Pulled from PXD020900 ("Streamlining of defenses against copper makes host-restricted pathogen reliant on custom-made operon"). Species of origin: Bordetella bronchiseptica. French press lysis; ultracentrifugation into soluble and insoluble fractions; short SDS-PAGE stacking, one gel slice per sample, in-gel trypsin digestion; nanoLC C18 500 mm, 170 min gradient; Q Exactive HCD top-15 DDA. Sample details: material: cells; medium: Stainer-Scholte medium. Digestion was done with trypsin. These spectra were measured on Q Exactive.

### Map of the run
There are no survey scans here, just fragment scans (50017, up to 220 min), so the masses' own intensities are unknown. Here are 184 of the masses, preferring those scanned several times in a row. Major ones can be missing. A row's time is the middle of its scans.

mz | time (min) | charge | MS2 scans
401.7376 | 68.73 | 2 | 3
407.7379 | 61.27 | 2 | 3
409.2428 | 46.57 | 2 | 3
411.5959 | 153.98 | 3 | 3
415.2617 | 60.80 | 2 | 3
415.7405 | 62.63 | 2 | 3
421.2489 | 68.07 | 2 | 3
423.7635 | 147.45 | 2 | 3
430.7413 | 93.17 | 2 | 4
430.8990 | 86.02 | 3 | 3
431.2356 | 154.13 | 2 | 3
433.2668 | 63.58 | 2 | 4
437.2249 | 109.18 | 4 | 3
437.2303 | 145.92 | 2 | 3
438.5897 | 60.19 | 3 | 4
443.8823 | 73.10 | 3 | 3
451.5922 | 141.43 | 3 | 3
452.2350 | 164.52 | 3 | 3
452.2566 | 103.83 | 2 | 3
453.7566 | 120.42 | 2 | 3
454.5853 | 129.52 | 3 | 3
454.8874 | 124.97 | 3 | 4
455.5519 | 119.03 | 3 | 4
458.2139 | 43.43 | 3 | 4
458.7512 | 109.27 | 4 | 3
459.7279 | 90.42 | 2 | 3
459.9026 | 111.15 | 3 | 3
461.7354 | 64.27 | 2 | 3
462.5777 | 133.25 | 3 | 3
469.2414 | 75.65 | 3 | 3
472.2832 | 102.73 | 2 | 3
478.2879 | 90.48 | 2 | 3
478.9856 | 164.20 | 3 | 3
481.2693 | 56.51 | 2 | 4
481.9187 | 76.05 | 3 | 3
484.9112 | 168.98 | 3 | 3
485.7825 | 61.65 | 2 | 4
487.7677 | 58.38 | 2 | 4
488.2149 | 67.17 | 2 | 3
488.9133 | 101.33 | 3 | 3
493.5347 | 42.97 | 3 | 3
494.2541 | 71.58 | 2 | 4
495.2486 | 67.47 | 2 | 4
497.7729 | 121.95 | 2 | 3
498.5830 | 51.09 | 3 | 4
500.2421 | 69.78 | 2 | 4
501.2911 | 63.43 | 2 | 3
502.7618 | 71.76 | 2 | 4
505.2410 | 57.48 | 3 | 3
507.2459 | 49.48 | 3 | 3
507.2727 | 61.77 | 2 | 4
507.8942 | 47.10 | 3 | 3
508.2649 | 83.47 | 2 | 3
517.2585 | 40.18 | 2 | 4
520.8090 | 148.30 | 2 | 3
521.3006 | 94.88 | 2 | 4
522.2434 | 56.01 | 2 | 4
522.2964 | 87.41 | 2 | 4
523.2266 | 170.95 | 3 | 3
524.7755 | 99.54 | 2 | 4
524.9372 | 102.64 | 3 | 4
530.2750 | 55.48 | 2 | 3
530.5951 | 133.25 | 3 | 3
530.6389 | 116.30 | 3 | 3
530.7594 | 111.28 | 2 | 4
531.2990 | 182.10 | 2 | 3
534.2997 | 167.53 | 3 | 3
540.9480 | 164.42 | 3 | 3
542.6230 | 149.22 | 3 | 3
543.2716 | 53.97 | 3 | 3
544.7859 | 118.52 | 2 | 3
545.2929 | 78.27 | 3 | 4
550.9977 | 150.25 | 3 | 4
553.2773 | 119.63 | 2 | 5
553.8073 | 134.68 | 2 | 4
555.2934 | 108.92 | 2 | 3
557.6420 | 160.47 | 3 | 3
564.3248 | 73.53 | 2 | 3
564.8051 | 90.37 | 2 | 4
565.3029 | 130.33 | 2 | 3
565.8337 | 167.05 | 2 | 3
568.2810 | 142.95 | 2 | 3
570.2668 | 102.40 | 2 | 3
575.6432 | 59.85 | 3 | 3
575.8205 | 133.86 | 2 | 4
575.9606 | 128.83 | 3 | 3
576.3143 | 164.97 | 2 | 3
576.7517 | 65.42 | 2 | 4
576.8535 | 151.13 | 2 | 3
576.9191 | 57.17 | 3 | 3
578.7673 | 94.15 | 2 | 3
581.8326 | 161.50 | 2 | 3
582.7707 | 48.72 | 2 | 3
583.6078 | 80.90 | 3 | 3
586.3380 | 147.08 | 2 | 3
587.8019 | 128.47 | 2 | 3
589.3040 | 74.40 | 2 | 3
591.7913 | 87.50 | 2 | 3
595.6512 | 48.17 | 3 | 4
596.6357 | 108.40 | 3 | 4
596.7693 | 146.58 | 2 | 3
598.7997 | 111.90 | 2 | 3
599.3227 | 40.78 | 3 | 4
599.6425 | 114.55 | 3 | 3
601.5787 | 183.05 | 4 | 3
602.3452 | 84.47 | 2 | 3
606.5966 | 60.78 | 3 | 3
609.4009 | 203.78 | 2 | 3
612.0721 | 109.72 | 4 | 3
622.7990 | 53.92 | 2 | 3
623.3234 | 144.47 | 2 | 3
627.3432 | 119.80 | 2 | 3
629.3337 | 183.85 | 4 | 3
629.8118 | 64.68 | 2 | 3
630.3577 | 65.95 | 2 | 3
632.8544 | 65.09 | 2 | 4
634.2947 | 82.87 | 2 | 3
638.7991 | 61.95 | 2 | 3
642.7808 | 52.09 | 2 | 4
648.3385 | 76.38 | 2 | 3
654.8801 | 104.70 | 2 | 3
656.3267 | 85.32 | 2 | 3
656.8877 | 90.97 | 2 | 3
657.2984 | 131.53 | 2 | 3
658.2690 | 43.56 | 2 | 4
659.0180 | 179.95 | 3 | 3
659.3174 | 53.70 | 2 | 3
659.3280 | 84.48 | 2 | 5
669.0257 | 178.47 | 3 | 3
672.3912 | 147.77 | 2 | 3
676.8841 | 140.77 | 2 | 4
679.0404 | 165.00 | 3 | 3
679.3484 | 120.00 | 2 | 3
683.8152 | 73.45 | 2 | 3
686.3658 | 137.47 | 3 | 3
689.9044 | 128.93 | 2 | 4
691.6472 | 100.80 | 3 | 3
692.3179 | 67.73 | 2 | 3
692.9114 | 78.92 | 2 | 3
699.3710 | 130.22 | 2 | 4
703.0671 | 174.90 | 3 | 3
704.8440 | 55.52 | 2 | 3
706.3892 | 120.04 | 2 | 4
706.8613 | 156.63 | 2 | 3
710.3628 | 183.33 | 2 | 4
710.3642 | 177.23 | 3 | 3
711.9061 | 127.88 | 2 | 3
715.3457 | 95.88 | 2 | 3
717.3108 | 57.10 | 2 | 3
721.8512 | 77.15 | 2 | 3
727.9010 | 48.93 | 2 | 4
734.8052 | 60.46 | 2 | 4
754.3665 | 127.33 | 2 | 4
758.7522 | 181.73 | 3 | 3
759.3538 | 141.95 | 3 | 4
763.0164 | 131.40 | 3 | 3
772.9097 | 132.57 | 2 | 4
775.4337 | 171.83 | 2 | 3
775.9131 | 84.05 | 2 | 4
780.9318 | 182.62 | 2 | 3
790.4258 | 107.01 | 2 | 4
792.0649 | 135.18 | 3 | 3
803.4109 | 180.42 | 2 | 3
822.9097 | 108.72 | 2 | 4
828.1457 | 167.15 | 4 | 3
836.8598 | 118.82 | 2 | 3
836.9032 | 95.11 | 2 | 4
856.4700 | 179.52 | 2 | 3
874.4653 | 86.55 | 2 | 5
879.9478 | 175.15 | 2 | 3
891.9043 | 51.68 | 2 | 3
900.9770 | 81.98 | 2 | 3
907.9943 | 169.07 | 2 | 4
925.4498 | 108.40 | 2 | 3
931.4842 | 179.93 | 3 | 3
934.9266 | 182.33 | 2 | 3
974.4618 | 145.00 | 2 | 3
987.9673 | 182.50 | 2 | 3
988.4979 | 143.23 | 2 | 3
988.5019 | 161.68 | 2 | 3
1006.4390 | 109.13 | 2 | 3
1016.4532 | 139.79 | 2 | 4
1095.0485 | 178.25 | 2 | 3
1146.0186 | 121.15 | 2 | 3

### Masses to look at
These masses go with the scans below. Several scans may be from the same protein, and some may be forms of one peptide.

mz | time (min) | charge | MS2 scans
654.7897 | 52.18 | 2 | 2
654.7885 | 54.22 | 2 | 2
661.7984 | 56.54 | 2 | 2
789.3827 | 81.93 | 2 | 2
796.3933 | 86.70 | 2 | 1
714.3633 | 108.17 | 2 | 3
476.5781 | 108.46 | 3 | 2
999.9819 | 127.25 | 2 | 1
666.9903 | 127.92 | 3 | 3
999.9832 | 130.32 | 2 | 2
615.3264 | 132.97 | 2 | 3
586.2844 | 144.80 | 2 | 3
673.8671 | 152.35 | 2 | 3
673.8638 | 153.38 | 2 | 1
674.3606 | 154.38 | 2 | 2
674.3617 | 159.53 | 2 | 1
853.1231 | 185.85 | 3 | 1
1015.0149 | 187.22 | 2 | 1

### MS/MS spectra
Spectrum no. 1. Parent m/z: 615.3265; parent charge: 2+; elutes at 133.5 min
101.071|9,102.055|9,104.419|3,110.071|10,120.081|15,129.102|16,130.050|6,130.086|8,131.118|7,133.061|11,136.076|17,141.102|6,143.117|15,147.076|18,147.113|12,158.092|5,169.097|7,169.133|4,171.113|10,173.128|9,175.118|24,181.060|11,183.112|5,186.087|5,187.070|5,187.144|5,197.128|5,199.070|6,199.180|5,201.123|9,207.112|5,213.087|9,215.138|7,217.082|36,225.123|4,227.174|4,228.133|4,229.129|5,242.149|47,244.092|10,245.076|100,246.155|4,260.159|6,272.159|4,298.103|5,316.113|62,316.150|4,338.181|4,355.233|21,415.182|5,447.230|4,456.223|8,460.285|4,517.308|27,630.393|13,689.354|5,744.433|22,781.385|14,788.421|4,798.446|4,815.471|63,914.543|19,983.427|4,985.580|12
Putative IDs:
1. DEAVANLGTIAR | 0.99
Protein: Chaperone protein HtpG (htpG, Q7WQ31)
What each peak is:
y1	175.118
y2	246.155
y4	460.285
y5	517.308
y6	630.393
y7	744.433
y8	815.471
y9	914.543
y10	985.580
b2	245.076
b3	316.113
b4	415.182
y1-17	158.092
y2-17	229.129
y8-17	798.446
b3-18	298.103
a2	217.082
int. AV-28	143.117
int. AV	171.113
int. AN	186.087
int. TI-28	187.144
int. TI-18	197.128
int. TI	215.138
int. NL	228.133
int. AVA	242.149
int. LGT	272.159
Imm-E	102.055

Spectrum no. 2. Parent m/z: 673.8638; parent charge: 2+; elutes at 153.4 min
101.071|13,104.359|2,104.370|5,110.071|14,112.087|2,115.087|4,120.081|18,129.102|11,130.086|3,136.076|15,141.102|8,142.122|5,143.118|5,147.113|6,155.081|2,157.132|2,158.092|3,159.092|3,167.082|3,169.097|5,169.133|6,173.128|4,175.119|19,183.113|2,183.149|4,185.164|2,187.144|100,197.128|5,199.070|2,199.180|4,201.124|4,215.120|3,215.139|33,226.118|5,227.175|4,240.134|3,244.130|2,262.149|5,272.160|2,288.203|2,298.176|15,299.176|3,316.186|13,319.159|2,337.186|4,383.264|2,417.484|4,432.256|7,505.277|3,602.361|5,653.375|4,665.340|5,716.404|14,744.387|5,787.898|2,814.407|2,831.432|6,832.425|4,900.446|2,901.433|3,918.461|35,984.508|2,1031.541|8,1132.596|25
Putative IDs:
1. TITISDNGIGLSR | 0.99
Protein: Chaperone protein HtpG (htpG, Q7WQ31)
What each peak is:
y1	175.119
y2	262.149
y4	432.256
y6	602.361
y7	716.404
y8	831.432
y9	918.461
y10	1031.541
y11	1132.596
b2	215.139
b3	316.186
y1-17	158.092
y8-17	814.407
y9-18	900.446
y9-17	901.433
b2-18	197.128
b3-18	298.176
a2	187.144
int. IS-28	173.128
int. IS-18	183.113
int. IS	201.124
Imm-R-17	112.087

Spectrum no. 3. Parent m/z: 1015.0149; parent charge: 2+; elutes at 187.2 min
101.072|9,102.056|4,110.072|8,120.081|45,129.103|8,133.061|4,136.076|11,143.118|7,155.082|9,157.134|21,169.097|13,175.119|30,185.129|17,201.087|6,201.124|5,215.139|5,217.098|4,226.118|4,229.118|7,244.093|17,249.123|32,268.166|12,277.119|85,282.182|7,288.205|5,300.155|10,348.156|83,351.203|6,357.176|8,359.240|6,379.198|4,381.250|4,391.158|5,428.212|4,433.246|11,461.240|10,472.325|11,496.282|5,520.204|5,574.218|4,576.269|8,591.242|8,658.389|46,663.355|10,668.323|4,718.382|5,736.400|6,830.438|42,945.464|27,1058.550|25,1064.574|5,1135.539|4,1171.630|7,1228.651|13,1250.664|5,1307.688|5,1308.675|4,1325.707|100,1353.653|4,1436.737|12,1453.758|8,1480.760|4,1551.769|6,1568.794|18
Putative IDs:
1. FEAIDQPGLLDGDGELAIR | 0.99
Protein: Chaperone protein HtpG (htpG, Q7WQ31)
What each peak is:
y1	175.119
y2	288.205
y3	359.240
y4	472.325
y6	658.389
y8	830.438
y9	945.464
y10	1058.550
y11	1171.630
y12	1228.651
y13	1325.707
y13^2+	663.355
y14	1453.758
y15	1568.794
b2	277.119
b3	348.156
b4	461.240
b5	576.269
y13-18	1307.688
y13-17	1308.675
y14-17	1436.737
y14-18^2+	718.382
y15-17	1551.769
a2	249.123
a4	433.246
int. PG	155.082
int. AI-28	157.134
int. AI	185.129
int. EA	201.087
int. ID-28	201.124
int. QP	226.118
int. ID	229.118
int. DQ	244.093
int. PGL	268.166
int. AID	300.155
int. IDQ	357.176
int. PGLL	381.250
int. AIDQ	428.212
Imm-Q	101.072
Imm-E	102.056
Imm-F	120.081

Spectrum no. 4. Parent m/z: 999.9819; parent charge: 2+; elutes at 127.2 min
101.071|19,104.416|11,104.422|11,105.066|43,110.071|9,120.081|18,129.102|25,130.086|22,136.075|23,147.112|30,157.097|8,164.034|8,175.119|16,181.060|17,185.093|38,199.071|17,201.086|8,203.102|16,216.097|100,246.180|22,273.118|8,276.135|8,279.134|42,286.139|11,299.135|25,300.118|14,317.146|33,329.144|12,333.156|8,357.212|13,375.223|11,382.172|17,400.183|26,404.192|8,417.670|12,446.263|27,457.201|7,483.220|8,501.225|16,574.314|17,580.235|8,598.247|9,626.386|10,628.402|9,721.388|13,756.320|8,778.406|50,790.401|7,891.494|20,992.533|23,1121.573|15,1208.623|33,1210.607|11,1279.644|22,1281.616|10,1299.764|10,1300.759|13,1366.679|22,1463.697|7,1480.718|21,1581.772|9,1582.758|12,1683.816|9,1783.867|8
Putative IDs:
1. SQTTTNSASETLGFQAEVK | 0.99
Protein: Chaperone protein HtpG (htpG, Q7WQ31)
What each peak is:
y1	147.112
y2	246.180
y3	375.223
y4	446.263
y5	574.314
y6	721.388
y7	778.406
y8	891.494
y9	992.533
y10	1121.573
y11	1208.623
y12	1279.644
y13	1366.679
y14	1480.718
y15	1581.772
y17	1783.867
b2	216.097
b3	317.146
y1-18	129.102
y1-17	130.086
y3-18	357.212
y14-17	1463.697
b2-17	199.071
b3-18	299.135
b3-17	300.118
b4-18	400.183
b5-18	501.225
int. TT-18	185.093
int. AE	201.086
int. TT	203.102
int. NSA	273.118
int. FQ	276.135
int. QAE	329.144
int. GFQ	333.156
int. GFQA	404.192
Imm-Q	101.071
Imm-F	120.081

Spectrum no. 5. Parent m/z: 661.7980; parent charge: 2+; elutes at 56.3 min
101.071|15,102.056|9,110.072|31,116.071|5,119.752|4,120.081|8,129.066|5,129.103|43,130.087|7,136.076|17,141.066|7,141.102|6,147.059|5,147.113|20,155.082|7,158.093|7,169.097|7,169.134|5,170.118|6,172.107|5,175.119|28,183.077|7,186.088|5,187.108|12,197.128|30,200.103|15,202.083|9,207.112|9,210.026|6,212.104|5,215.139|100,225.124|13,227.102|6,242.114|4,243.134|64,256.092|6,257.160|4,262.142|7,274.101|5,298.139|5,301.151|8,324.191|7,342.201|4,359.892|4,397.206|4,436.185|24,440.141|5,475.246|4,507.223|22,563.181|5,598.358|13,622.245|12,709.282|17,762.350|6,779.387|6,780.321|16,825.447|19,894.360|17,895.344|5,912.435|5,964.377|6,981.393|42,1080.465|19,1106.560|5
Putative IDs:
1. ELVSNASDAC(pam)DK | 0.90
Protein: Chaperone protein HtpG (htpG, Q7WQ31)
What each peak is:
y1	147.113
y2	262.142
y3	436.185
y4	507.223
y5	622.245
y6	709.282
y7	780.321
y8	894.360
y9	981.393
y10	1080.465
b2	243.134
b3	342.201
y1-18	129.103
y1-17	130.087
b2-18	225.124
b3-18	324.191
a1	102.056
a2	215.139
int. NA-28	158.093
int. VS-18	169.097
int. NA	186.088
int. VS	187.108
int. SN	202.083
int. ASD-18	256.092
int. ASD	274.101
int. VSN	301.151

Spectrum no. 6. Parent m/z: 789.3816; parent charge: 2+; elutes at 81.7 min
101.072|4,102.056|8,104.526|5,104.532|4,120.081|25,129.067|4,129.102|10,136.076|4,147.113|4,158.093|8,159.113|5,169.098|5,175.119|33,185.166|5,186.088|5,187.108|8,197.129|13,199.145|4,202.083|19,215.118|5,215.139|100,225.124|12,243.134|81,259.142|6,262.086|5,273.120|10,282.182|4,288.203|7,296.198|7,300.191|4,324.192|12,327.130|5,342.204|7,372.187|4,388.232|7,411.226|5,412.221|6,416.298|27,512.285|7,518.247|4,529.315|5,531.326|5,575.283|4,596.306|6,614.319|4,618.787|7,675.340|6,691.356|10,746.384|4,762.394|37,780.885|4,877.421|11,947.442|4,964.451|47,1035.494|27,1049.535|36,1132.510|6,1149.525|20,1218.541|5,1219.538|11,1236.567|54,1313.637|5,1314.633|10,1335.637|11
Relative to scan 5, this peptide measures about 255.17 Da heavier. Recurring here: scan 5's b2 and b3. Moved by the same mass: that scan's y3 to 691.356 (y5 here), y4 to 762.394 (y6 here), y5 to 877.421 (y7 here), y6 to 964.451 (y8 here), y7 to 1035.494 (y9 here).
Putative IDs:
1. ELVSNASDAC(cam)DKLR | 0.99
Protein: Chaperone protein HtpG (htpG, Q7WQ31)
What each peak is:
y1	175.119
y2	288.203
y3	416.298
y4	531.326
y5	691.356
y6	762.394
y7	877.421
y8	964.451
y9	1035.494
y9^2+	518.247
y10	1149.525
y11	1236.567
y11^2+	618.787
y12	1335.637
b2	243.134
b3	342.204
b6	614.319
y1-17	158.093
y10-17	1132.510
y11-17	1219.538
b2-18	225.124
b3-18	324.192
b4-18	411.226
b6-18	596.306
a1	102.056
a2	215.139
int. VS-28	159.113
int. VS-18	169.098
int. NA	186.088
int. VS	187.108
int. SN	202.083
int. SNA	273.120
int. LVS-18	282.182
int. LVS	300.191
int. VSNA	372.187

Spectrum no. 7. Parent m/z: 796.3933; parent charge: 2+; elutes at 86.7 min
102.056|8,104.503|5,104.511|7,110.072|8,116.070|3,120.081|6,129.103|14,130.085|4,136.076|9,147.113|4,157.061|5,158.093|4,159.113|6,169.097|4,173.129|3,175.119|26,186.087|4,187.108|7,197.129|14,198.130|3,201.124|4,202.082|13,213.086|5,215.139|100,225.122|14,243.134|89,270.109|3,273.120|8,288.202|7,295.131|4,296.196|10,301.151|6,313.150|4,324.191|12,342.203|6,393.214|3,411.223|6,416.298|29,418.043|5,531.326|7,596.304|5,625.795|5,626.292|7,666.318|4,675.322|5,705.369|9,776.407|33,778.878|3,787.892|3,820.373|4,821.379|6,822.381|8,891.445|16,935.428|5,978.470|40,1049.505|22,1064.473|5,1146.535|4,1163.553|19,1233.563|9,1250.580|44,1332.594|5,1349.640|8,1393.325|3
Relative to scan 6, the neutral mass is about 14.02 Da heavier. Shared peaks include that scan's b2, b3, y1, y2, y3 and y4. Moved by the same mass: that scan's y5 to 705.369, y6 to 776.407, y7 to 891.445, y8 to 978.470, y9 to 1049.505.
Putative IDs:
1. ELVSNASDAC(pam)DKLR | 0.90
Protein: Chaperone protein HtpG (htpG, Q7WQ31)
What each peak is:
y1	175.119
y2	288.202
y3	416.298
y4	531.326
y5	705.369
y6	776.407
y7	891.445
y8	978.470
y9	1049.505
y10	1163.553
y11	1250.580
y11^2+	625.795
y12	1349.640
y12^2+	675.322
b2	243.134
b3	342.203
y1-17	158.093
y10-17	1146.535
y11-17	1233.563
y12-18^2+	666.318
b2-18	225.122
b3-18	324.191
b4-18	411.223
b6-18	596.304
a1	102.056
a2	215.139
int. VS-28	159.113
int. VS-18	169.097
int. NA	186.087
int. VS	187.108
int. SN	202.082
int. SNA	273.120
int. VSN	301.151
y11^2+ isotope	626.292

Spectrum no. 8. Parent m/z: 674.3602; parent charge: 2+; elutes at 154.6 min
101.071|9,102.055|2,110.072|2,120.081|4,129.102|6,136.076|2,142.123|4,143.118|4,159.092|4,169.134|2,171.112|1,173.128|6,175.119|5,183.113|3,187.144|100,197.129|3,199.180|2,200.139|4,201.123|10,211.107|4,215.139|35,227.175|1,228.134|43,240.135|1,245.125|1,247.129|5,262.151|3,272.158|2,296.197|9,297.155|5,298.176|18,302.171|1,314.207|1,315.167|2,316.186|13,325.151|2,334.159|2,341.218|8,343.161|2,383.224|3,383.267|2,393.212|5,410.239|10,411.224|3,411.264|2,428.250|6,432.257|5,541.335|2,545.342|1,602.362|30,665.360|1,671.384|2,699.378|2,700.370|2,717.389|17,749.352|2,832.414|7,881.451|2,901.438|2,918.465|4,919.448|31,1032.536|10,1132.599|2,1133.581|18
Compared with scan 2, this peptide measures about 0.99 Da heavier. The peaks in common include scan 2's b2, b3, y1, y2, y4 and y6. Moved by the same mass: scan 2's y7 to 717.389, y8 to 832.414, y9 to 919.448, y10 to 1032.536, y11 to 1133.581.
Putative IDs:
1. TITISDN(deam)GIGLSR | 0.99
Protein: Chaperone protein HtpG (htpG, Q7WQ31)
What each peak is:
y1	175.119
y2	262.151
y4	432.257
y5	545.342
y6	602.362
y7	717.389
y8	832.414
y9	919.448
y10	1032.536
y11	1133.581
b2	215.139
b3	316.186
y2-17	245.125
y7-18	699.378
y9-18	901.438
b2-18	197.129
b3-18	298.176
b4-18	411.264
a2	187.144
p-18^2+	665.360
int. GI-28	143.118
int. GI	171.112
int. IS-28	173.128
int. IS-18	183.113
int. IS	201.123
int. GIG	228.134
int. TIS	302.171
int. GIGL	341.218
int. N(deam)GIG	343.161

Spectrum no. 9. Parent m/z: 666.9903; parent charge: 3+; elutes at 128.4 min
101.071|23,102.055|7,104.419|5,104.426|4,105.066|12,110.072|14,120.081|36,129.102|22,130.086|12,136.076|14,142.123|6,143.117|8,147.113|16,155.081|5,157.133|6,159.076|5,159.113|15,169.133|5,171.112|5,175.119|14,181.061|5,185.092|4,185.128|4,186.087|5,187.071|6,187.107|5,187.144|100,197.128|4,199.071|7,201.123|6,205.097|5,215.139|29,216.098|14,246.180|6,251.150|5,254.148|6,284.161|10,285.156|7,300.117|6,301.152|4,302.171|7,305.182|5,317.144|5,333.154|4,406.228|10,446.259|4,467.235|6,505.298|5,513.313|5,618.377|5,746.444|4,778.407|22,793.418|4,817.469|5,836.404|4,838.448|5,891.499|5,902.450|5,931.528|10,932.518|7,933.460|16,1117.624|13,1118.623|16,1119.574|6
Same neutral mass as scan 4, at another charge. Shared peaks include that scan's b2, b3, y1, y2, y4, y7 and y8.
Putative IDs:
1. SQTTTNSASETLGFQAEVK | 0.90
Protein: Chaperone protein HtpG (htpG, Q7WQ31)
What each peak is:
y1	147.113
y2	246.180
y4	446.259
y7	778.407
y8	891.499
b2	216.098
b3	317.144
y1-18	129.102
y1-17	130.086
b2-17	199.071
b3-17	300.117
int. GFQ	333.154
Imm-Q	101.071
Imm-E	102.055
Imm-F	120.081
Probable co-eluting peptide: TISVNAQLVTSAK (2+, m/z 666.38): b2 215.139, b3 302.171, y3 305.182, y4 406.228, y5 505.298, y6 618.377, y7 746.444, y11 1117.624

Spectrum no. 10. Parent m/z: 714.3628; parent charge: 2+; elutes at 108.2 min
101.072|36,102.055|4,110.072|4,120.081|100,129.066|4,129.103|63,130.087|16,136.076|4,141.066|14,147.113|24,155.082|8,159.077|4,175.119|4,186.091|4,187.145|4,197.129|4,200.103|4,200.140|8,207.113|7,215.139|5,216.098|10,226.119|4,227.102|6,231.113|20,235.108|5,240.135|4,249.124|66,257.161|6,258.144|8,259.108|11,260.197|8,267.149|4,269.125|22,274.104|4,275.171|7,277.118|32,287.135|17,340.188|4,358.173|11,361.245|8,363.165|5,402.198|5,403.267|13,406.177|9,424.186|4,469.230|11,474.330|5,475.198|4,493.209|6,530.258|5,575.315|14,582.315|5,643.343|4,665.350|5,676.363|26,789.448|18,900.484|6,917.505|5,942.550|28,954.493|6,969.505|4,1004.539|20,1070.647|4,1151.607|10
Putative IDs:
1. EFFSQLTGDKQK | 0.99
Protein: Chaperone protein HtpG (htpG, Q7WQ31)
What each peak is:
y1	147.113
y2	275.171
y3	403.267
y5	575.315
y6	676.363
y7	789.448
y8	917.505
y9	1004.539
y10	1151.607
b2	277.118
b3	424.186
y1-18	129.103
y1-17	130.087
y2-18	257.161
y2-17	258.144
y8-17	900.484
b2-18	259.108
b3-18	406.177
b4-18	493.209
a1	102.055
a2	249.124
int. LT-28	187.145
int. LT-18	197.129
int. FS-28	207.113
int. LT	215.139
int. SQ	216.098
int. FS	235.108
int. TGD	274.104
int. FSQ	363.165
int. TGDK	402.198
Imm-Q	101.072
Imm-F	120.081
Probable co-eluting peptide: GTQAKPELEITLK (2+, m/z 714.41): b2 159.077, y2 260.197, b3 287.135, b4 358.173, y3 361.245, y4 474.330, y8 942.550, b9 954.493, y9 1070.647

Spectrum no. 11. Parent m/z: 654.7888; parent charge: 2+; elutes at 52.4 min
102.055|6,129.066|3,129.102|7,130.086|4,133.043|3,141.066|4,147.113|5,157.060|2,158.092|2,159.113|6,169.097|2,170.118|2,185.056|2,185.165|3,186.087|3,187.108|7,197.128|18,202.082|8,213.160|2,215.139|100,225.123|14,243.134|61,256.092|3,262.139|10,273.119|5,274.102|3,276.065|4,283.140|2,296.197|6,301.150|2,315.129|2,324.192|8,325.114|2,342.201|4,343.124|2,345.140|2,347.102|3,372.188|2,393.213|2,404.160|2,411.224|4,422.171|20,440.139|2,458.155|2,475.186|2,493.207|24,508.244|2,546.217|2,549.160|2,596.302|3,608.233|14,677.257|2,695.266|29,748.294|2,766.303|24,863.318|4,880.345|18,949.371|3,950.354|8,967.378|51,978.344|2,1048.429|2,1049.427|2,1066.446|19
Relative to scan 5, this peptide measures about 14.02 Da lighter. The peaks in common include scan 5's b2, b3, y1 and y2. Shifted by that mass: scan 5's y3 to 422.171, y4 to 493.207, y5 to 608.233, y6 to 695.266, y7 to 766.303.
Putative IDs:
1. ELVSNASDAC(cam)DK | 0.99
Protein: Chaperone protein HtpG (htpG, Q7WQ31)
What each peak is:
y1	147.113
y2	262.139
y3	422.171
y4	493.207
y5	608.233
y6	695.266
y7	766.303
y8	880.345
y9	967.378
y10	1066.446
b2	243.134
b3	342.201
y1-18	129.102
y1-17	130.086
y3-18	404.160
y6-18	677.257
y7-18	748.294
y8-17	863.318
y9-18	949.371
y9-17	950.354
y9-18^2+	475.186
y10-18	1048.429
y10-17	1049.427
b2-18	225.123
b3-18	324.192
b4-18	411.224
b6-18	596.302
a1	102.055
a2	215.139
int. NA-28	158.092
int. VS-28	159.113
int. VS-18	169.097
int. LV-28	185.165
int. NA	186.087
int. VS	187.108
int. SN	202.082
int. LV	213.160
int. ASD-18	256.092
int. SNA	273.119
int. ASD	274.102
int. C(cam)D	276.065
int. VSN-18	283.140
int. VSN	301.150
int. ASDA	345.140
int. DAC(cam)	347.102
int. VSNA	372.188
Imm-C(cam)	133.043

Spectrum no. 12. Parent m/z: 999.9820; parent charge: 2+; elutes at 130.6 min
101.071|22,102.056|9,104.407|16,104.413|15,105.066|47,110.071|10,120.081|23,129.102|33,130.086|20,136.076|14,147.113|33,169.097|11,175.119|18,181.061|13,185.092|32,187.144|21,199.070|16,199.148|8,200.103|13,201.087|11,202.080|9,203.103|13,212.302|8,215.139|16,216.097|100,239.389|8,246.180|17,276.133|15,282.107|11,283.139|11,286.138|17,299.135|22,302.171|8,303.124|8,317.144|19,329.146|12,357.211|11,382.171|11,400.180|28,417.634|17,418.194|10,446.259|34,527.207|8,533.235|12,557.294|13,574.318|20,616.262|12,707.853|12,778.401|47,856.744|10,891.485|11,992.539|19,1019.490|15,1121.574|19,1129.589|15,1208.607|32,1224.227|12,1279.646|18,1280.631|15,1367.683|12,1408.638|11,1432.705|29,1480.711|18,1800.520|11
Same precursor as scan 4, but 3 min later. Shared peaks include that scan's y5, y7, y8, y9, y10, y11, y12 and y14.
Putative IDs:
1. SQTTTNSASETLGFQAEVK | 0.99
Protein: Chaperone protein HtpG (htpG, Q7WQ31)
What each peak is:
y1	147.113
y2	246.180
y4	446.259
y5	574.318
y7	778.401
y8	891.485
y9	992.539
y10	1121.574
y11	1208.607
y12	1279.646
y14	1480.711
b2	216.097
b3	317.144
b4	418.194
y1-18	129.102
y1-17	130.086
y3-18	357.211
y5-17	557.294
b2-17	199.070
b3-18	299.135
b4-18	400.180
b6-17	616.262
int. TT-18	185.092
int. TL-28	187.144
int. QA	200.103
int. AE	201.087
int. NS	202.080
int. TT	203.103
int. TL	215.139
int. FQ	276.133
int. QAE	329.146
Imm-Q	101.071
Imm-E	102.056
Imm-F	120.081

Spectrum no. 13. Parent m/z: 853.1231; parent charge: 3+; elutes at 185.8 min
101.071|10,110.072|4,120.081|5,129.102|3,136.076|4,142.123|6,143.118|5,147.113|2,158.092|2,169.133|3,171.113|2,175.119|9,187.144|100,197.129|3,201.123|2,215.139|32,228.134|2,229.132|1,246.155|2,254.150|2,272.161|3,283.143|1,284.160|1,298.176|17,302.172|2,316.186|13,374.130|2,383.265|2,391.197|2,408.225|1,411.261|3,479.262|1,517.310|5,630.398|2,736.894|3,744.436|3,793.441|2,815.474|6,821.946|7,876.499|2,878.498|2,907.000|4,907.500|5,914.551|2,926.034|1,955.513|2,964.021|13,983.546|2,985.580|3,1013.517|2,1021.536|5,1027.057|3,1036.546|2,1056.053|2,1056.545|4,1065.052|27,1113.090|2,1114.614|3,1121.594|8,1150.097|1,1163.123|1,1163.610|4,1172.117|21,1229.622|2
Against scan 2, the neutral mass is about 1210.63 Da heavier. Recurring here: that scan's b2, b3 and y1.
Putative IDs:
1. TITISDNGIGLSRDEAVANLGTIAR | 0.99
Protein: Chaperone protein HtpG (htpG, Q7WQ31)
What each peak is:
y1	175.119
y2	246.155
y5	517.310
y6	630.398
y7	744.436
y8	815.474
y9	914.551
y10	985.580
y11	1114.614
y14^2+	736.894
y15^2+	793.441
y16^2+	821.946
y17^2+	878.498
y18^2+	907.000
y19^2+	964.021
y20^2+	1021.536
y21^2+	1065.052
y22^2+	1121.594
y23^2+	1172.117
b2	215.139
b3	316.186
y1-17	158.092
y2-17	229.132
y19-17^2+	955.513
y21-18^2+	1056.053
y21-17^2+	1056.545
y22-17^2+	1113.090
y23-18^2+	1163.123
y23-17^2+	1163.610
b2-18	197.129
b3-18	298.176
b4-18	411.261
a2	187.144
int. GI-28	143.118
int. GI	171.113
int. IS	201.123
int. NL	228.134
int. LGT-18	254.150
int. LGT	272.161
int. TIS-18	284.160
int. TIS	302.172
int. SDNG	374.130
y18^2+ isotope	907.500

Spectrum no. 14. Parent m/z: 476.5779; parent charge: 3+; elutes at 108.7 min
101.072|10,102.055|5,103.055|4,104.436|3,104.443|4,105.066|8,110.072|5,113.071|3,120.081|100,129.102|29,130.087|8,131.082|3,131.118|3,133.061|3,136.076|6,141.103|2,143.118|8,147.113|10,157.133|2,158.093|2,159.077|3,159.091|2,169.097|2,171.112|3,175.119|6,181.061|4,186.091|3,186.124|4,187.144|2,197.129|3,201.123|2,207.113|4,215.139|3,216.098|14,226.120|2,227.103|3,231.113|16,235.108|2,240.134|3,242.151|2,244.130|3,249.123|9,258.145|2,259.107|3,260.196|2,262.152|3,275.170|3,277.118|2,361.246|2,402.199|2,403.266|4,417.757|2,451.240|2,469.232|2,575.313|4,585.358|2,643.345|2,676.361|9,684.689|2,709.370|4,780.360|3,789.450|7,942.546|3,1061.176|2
Same neutral mass as scan 10, in a different charge state. The peaks in common include scan 10's b2, y1, y2, y3, y5, y6 and y7.
Putative IDs:
1. EFFSQLTGDKQK | 0.99
Protein: Chaperone protein HtpG (htpG, Q7WQ31)
What each peak is:
y1	147.113
y2	275.170
y3	403.266
y5	575.313
y6	676.361
y7	789.450
b2	277.118
y1-18	129.102
y1-17	130.087
y2-17	258.145
b2-18	259.107
a1	102.055
a2	249.123
int. TG-28	131.082
int. TG	159.077
int. LT-28	187.144
int. LT-18	197.129
int. FS-28	207.113
int. LT	215.139
int. SQ	216.098
int. FS	235.108
int. QL	242.151
int. DK	244.130
int. TGDK	402.199
Imm-Q	101.072
Imm-F	120.081

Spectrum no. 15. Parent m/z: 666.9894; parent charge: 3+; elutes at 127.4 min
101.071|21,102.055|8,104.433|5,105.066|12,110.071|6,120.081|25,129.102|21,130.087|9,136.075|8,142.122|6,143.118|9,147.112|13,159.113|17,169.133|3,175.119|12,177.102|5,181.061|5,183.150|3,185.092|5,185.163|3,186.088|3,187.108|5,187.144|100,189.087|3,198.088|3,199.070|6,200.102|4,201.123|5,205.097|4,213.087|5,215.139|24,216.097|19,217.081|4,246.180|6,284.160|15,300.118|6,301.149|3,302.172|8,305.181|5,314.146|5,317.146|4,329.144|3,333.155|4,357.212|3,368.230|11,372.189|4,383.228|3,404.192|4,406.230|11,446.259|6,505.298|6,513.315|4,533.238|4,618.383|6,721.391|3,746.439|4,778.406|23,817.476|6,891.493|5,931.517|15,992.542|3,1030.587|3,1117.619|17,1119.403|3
Same precursor as scan 9. The peaks in common include that scan's b2, b3, y1, y2, y4, y7 and y8.
Putative IDs:
1. SQTTTNSASETLGFQAEVK | 0.99
Protein: Chaperone protein HtpG (htpG, Q7WQ31)
What each peak is:
y1	147.112
y2	246.180
y4	446.259
y6	721.391
y7	778.406
y8	891.493
y9	992.542
b2	216.097
b3	317.146
y1-18	129.102
y1-17	130.087
y3-18	357.212
b2-18	198.088
b2-17	199.070
b3-17	300.118
int. QAE	329.144
int. GFQ	333.155
int. GFQA	404.192
Imm-Q	101.071
Imm-E	102.055
Imm-F	120.081
Probable co-eluting peptide: TISVNAQLVTSAK (2+, m/z 666.38): b2 215.139, b3 302.172, y3 305.181, y4 406.230, y5 505.298, y6 618.383, y7 746.439, y8 817.476, y9 931.517, y10 1030.587, y11 1117.619

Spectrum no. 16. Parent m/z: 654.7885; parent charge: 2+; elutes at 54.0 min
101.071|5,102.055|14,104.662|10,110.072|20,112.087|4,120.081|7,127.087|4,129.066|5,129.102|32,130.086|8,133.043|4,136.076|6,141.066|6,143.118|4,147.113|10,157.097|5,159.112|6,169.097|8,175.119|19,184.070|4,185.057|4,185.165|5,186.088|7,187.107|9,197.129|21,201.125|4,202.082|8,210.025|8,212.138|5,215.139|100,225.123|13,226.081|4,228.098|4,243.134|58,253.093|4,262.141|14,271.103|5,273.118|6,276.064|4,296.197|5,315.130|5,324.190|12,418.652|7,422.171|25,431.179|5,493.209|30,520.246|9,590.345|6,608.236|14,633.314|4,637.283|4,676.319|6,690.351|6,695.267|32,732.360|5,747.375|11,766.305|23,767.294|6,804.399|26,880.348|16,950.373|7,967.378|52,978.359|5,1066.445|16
The same precursor as scan 11, but 2 min later. Recurring here: that scan's y3, y4, y5, y6, y7, y8, y9 and y10.
Putative IDs:
1. ELVSNASDAC(cam)DK | 0.99
Protein: Chaperone protein HtpG (htpG, Q7WQ31)
What each peak is:
y1	147.113
y2	262.141
y3	422.171
y4	493.209
y5	608.236
y6	695.267
y7	766.305
y8	880.348
y9	967.378
y10	1066.445
b2	243.134
y1-18	129.102
y1-17	130.086
b2-18	225.123
b3-18	324.190
a1	102.055
a2	215.139
int. VS-28	159.112
int. VS-18	169.097
int. SN-18	184.070
int. NA	186.088
int. VS	187.107
int. SN	202.082
int. SNA	273.118
int. C(cam)D	276.064
Imm-C(cam)	133.043

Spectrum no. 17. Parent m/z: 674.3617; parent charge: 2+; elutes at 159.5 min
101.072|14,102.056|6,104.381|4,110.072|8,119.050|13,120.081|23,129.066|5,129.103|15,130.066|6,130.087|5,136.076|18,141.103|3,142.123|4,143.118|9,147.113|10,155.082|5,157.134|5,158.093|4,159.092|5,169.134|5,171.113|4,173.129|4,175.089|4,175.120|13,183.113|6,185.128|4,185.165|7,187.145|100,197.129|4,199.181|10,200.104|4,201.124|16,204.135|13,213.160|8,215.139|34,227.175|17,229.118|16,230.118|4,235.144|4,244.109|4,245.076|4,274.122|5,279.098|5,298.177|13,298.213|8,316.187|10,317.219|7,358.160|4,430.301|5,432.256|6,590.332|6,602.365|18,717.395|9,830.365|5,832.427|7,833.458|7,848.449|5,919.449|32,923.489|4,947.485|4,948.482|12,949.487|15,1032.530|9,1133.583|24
Same precursor as scan 8, but 5 min later. Recurring here: that scan's y1, y4, y6, y7, y8, y9, y10 and y11.
Putative IDs:
1. TITISDN(deam)GIGLSR | 0.99
Protein: Chaperone protein HtpG (htpG, Q7WQ31)
What each peak is:
y1	175.120
y4	432.256
y6	602.365
y7	717.395
y8	832.427
y9	919.449
y10	1032.530
y11	1133.583
b2	215.139
b3	316.187
y1-17	158.093
b2-18	197.129
b3-18	298.177
a2	187.145
int. GI-28	143.118
int. GI	171.113
int. IS-28	173.129
int. IS-18	183.113
int. IS	201.124

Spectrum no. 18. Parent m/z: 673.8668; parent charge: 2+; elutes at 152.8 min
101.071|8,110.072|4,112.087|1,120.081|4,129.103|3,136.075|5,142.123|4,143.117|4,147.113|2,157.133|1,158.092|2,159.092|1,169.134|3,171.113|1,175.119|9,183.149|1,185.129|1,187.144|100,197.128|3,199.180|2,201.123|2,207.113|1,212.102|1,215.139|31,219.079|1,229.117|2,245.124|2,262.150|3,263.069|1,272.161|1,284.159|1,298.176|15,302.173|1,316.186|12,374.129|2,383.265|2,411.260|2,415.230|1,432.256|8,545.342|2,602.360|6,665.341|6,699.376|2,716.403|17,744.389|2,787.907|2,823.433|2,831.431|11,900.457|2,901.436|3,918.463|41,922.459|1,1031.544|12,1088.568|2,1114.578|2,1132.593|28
The same precursor as scan 2. Shared peaks include scan 2's y2, y4, y6, y7, y8, y9, y10 and y11.
Putative IDs:
1. TITISDNGIGLSR | 0.99
Protein: Chaperone protein HtpG (htpG, Q7WQ31)
What each peak is:
y1	175.119
y2	262.150
y4	432.256
y5	545.342
y6	602.360
y7	716.403
y8	831.431
y9	918.463
y10	1031.544
y11	1132.593
b2	215.139
b3	316.186
y1-17	158.092
y2-17	245.124
y4-17	415.230
y7-17	699.376
y9-18	900.457
y9-17	901.436
y11-18	1114.578
b2-18	197.128
b3-18	298.176
b4-18	411.260
a2	187.144
int. GI-28	143.117
int. GI	171.113
int. IS	201.123
int. TIS-18	284.159
int. TIS	302.173
int. SDNG	374.129
Imm-R-17	112.087

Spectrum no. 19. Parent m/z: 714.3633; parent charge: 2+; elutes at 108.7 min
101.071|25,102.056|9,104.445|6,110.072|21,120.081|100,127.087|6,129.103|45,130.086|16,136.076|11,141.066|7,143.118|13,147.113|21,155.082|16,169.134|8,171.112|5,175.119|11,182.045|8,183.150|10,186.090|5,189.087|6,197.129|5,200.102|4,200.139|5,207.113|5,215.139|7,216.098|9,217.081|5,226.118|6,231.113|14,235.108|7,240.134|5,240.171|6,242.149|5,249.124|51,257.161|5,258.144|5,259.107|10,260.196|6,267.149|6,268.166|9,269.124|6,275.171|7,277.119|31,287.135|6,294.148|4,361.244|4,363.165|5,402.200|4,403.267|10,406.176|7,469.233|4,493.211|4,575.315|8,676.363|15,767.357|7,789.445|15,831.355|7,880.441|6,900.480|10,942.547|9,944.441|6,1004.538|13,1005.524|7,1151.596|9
Same neutral mass as scan 14, at another charge and at about the same time. Shared peaks include that scan's b2, y1, y2, y3, y5, y6 and y7.
Putative IDs:
1. EFFSQLTGDKQK | 0.99
Protein: Chaperone protein HtpG (htpG, Q7WQ31)
What each peak is:
y1	147.113
y2	275.171
y3	403.267
y5	575.315
y6	676.363
y7	789.445
y9	1004.538
y10	1151.596
b2	277.119
y1-18	129.103
y1-17	130.086
y2-18	257.161
y2-17	258.144
y8-17	900.480
b2-18	259.107
b3-18	406.176
b4-18	493.211
a1	102.056
a2	249.124
int. LT-18	197.129
int. FS-28	207.113
int. LT	215.139
int. SQ	216.098
int. FS	235.108
int. QL	242.149
int. FSQ	363.165
int. TGDK	402.200
Imm-Q	101.071
Imm-F	120.081

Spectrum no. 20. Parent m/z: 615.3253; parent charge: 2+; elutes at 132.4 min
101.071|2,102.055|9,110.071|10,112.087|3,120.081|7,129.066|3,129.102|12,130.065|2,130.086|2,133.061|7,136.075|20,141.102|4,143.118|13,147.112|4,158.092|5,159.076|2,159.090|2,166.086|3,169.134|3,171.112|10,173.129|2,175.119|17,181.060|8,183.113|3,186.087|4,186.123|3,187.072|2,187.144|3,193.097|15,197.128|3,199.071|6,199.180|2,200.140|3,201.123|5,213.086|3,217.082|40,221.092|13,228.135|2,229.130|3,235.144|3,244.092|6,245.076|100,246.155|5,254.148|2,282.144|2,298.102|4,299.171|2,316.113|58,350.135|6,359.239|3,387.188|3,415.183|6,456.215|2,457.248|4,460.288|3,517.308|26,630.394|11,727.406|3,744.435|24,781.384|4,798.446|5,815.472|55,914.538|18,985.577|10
Same precursor as scan 1. The peaks in common include that scan's y2, y4, y5, y6, y7, y8, y9 and y10.
Putative IDs:
1. DEAVANLGTIAR | 0.99
Protein: Chaperone protein HtpG (htpG, Q7WQ31)
What each peak is:
y1	175.119
y2	246.155
y3	359.239
y4	460.288
y5	517.308
y6	630.394
y7	744.435
y8	815.472
y9	914.538
y10	985.577
b2	245.076
b3	316.113
b4	415.183
y1-17	158.092
y2-17	229.130
y7-17	727.406
y8-17	798.446
b3-18	298.102
a2	217.082
a4	387.188
int. AV-28	143.118
int. GT	159.076
int. AV	171.112
int. AN	186.087
int. NL-28	200.140
int. NL	228.135
int. ANL	299.171
Imm-E	102.055
Imm-R-17	112.087

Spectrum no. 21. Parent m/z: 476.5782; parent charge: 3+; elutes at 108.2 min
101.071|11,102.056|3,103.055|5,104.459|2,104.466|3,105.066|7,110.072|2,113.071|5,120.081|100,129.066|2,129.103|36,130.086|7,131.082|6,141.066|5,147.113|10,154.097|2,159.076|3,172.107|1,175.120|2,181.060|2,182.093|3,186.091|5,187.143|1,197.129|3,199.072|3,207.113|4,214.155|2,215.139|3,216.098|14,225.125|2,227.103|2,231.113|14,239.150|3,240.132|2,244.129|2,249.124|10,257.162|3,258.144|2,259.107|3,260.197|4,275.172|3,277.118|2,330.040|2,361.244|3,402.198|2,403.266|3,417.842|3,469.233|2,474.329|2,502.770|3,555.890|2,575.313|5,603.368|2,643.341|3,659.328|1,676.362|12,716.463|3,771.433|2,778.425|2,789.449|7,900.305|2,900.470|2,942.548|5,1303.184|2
Same neutral mass as scan 19, at another charge and at about the same time. Recurring here: that scan's b2, y1, y2, y3, y5, y6 and y7.
Putative IDs:
1. EFFSQLTGDKQK | 0.99
Protein: Chaperone protein HtpG (htpG, Q7WQ31)
What each peak is:
y1	147.113
y2	275.172
y3	403.266
y5	575.313
y6	676.362
y7	789.449
y9^2+	502.770
b2	277.118
y1-18	129.103
y1-17	130.086
y2-18	257.162
y2-17	258.144
y6-17	659.328
y7-18	771.433
y8-17	900.470
b2-18	259.107
a1	102.056
a2	249.124
int. LT-28	187.143
int. LT-18	197.129
int. LT	215.139
int. SQ	216.098
int. DK	244.129
int. TGDK	402.198
Imm-Q	101.071
Imm-F	120.081
Probable co-eluting peptide: GTQAKPELEITLK (3+, m/z 476.61): b2 159.076, y2 260.197, y3 361.244, y4 474.329, y5 603.368, y8 942.548

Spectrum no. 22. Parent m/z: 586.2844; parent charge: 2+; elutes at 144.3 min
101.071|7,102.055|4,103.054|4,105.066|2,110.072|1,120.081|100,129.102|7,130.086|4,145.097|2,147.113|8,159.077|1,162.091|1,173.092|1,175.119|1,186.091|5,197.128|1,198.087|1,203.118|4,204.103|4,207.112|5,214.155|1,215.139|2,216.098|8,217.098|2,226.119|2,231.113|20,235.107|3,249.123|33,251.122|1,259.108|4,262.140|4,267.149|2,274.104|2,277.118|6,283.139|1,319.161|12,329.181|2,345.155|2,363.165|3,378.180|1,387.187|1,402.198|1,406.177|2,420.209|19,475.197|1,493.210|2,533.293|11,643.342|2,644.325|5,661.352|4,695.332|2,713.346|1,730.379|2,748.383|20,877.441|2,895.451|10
Against scan 10, the neutral mass is about 256.16 Da lighter. Recurring here: scan 10's b2 and y1. Moved by the same mass: that scan's y5 to 319.161 (y3 here), y6 to 420.209 (y4 here), y7 to 533.293 (y5 here), y8 to 661.352 (y6 here), y9 to 748.383 (y7 here).
Putative IDs:
1. EFFSQLTGDK | 0.99
Protein: Chaperone protein HtpG (htpG, Q7WQ31)
What each peak is:
y1	147.113
y2	262.140
y3	319.161
y4	420.209
y5	533.293
y5^2+	267.149
y6	661.352
y7	748.383
y8	895.451
b2	277.118
y1-18	129.102
y1-17	130.086
y4-18	402.198
y6-18	643.342
y6-17	644.325
y7-18	730.379
y8-18	877.441
b2-18	259.108
b3-18	406.177
b4-18	493.210
a1	102.055
a2	249.123
int. TG	159.077
int. LT-18	197.128
int. SQ-18	198.087
int. FS-28	207.112
int. LT	215.139
int. SQ	216.098
int. FS-18	217.098
int. FS	235.107
int. TGD	274.104
int. SQL	329.181
int. FSQ-18	345.155
int. FSQ	363.165
int. LTGD	387.187
Imm-Q	101.071
Imm-F	120.081

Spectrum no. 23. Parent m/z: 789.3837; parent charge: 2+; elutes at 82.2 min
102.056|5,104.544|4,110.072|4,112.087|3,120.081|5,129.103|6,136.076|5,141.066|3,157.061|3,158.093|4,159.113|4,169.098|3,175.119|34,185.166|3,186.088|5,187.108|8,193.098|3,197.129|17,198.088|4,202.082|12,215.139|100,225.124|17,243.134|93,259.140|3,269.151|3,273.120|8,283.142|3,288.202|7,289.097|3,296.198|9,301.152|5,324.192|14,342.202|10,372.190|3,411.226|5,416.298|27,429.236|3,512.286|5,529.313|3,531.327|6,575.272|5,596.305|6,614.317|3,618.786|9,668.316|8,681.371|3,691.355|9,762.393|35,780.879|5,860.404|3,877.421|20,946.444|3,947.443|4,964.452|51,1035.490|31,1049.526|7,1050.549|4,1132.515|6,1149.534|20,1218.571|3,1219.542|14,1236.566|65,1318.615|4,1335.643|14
The same precursor as scan 6. The peaks in common include that scan's y6, y7, y8, y9, y10, y11, y11^2+ and y12.
Putative IDs:
1. ELVSNASDAC(cam)DKLR | 0.99
Protein: Chaperone protein HtpG (htpG, Q7WQ31)
What each peak is:
y1	175.119
y2	288.202
y3	416.298
y4	531.327
y5	691.355
y6	762.393
y7	877.421
y8	964.452
y9	1035.490
y10	1149.534
y10^2+	575.272
y11	1236.566
y11^2+	618.786
y12	1335.643
y12^2+	668.316
b2	243.134
b3	342.202
b4	429.236
b6	614.317
y1-17	158.093
y8-18	946.444
y10-17	1132.515
y11-17	1219.542
y12-17	1318.615
b2-18	225.124
b3-18	324.192
b4-18	411.226
b6-18	596.305
a1	102.056
a2	215.139
int. VS-28	159.113
int. VS-18	169.098
int. NA	186.088
int. VS	187.108
int. SN	202.082
int. SNA	273.120
int. VSN-18	283.142
int. VSN	301.152
int. VSNA	372.190
Imm-R-17	112.087

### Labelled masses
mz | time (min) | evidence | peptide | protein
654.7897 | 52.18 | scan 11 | ELVSNASDAC(cam)DK | htpG
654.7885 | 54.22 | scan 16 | ELVSNASDAC(cam)DK | htpG
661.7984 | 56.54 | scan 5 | ELVSNASDAC(pam)DK | htpG
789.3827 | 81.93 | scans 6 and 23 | ELVSNASDAC(cam)DKLR | htpG
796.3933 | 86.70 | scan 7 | ELVSNASDAC(pam)DKLR | htpG
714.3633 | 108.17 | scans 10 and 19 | EFFSQLTGDKQK | htpG
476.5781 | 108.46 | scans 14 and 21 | EFFSQLTGDKQK | htpG
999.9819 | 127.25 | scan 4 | SQTTTNSASETLGFQAEVK | htpG
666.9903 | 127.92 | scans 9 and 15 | SQTTTNSASETLGFQAEVK | htpG
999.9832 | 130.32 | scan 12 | SQTTTNSASETLGFQAEVK | htpG
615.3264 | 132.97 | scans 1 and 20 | DEAVANLGTIAR | htpG
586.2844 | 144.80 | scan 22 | EFFSQLTGDK | htpG
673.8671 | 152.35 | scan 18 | TITISDNGIGLSR | htpG
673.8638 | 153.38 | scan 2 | TITISDNGIGLSR | htpG
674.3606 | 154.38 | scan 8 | TITISDN(deam)GIGLSR | htpG
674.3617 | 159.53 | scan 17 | TITISDN(deam)GIGLSR | htpG
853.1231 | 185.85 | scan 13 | TITISDNGIGLSRDEAVANLGTIAR | htpG
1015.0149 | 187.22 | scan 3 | FEAIDQPGLLDGDGELAIR | htpG

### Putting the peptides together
- Scans 1, 2, 3, 4, 5, 6, 7, 8, 9, 10, 11, 12, 13, 14, 15, 16, 17, 18, 19, 20, 21, 22 and 23: 9 peptides of Chaperone protein HtpG (htpG, Q7WQ31). These scans cover residues 2-20, 40-72, 81-105 and 110-121 of its 635 residues.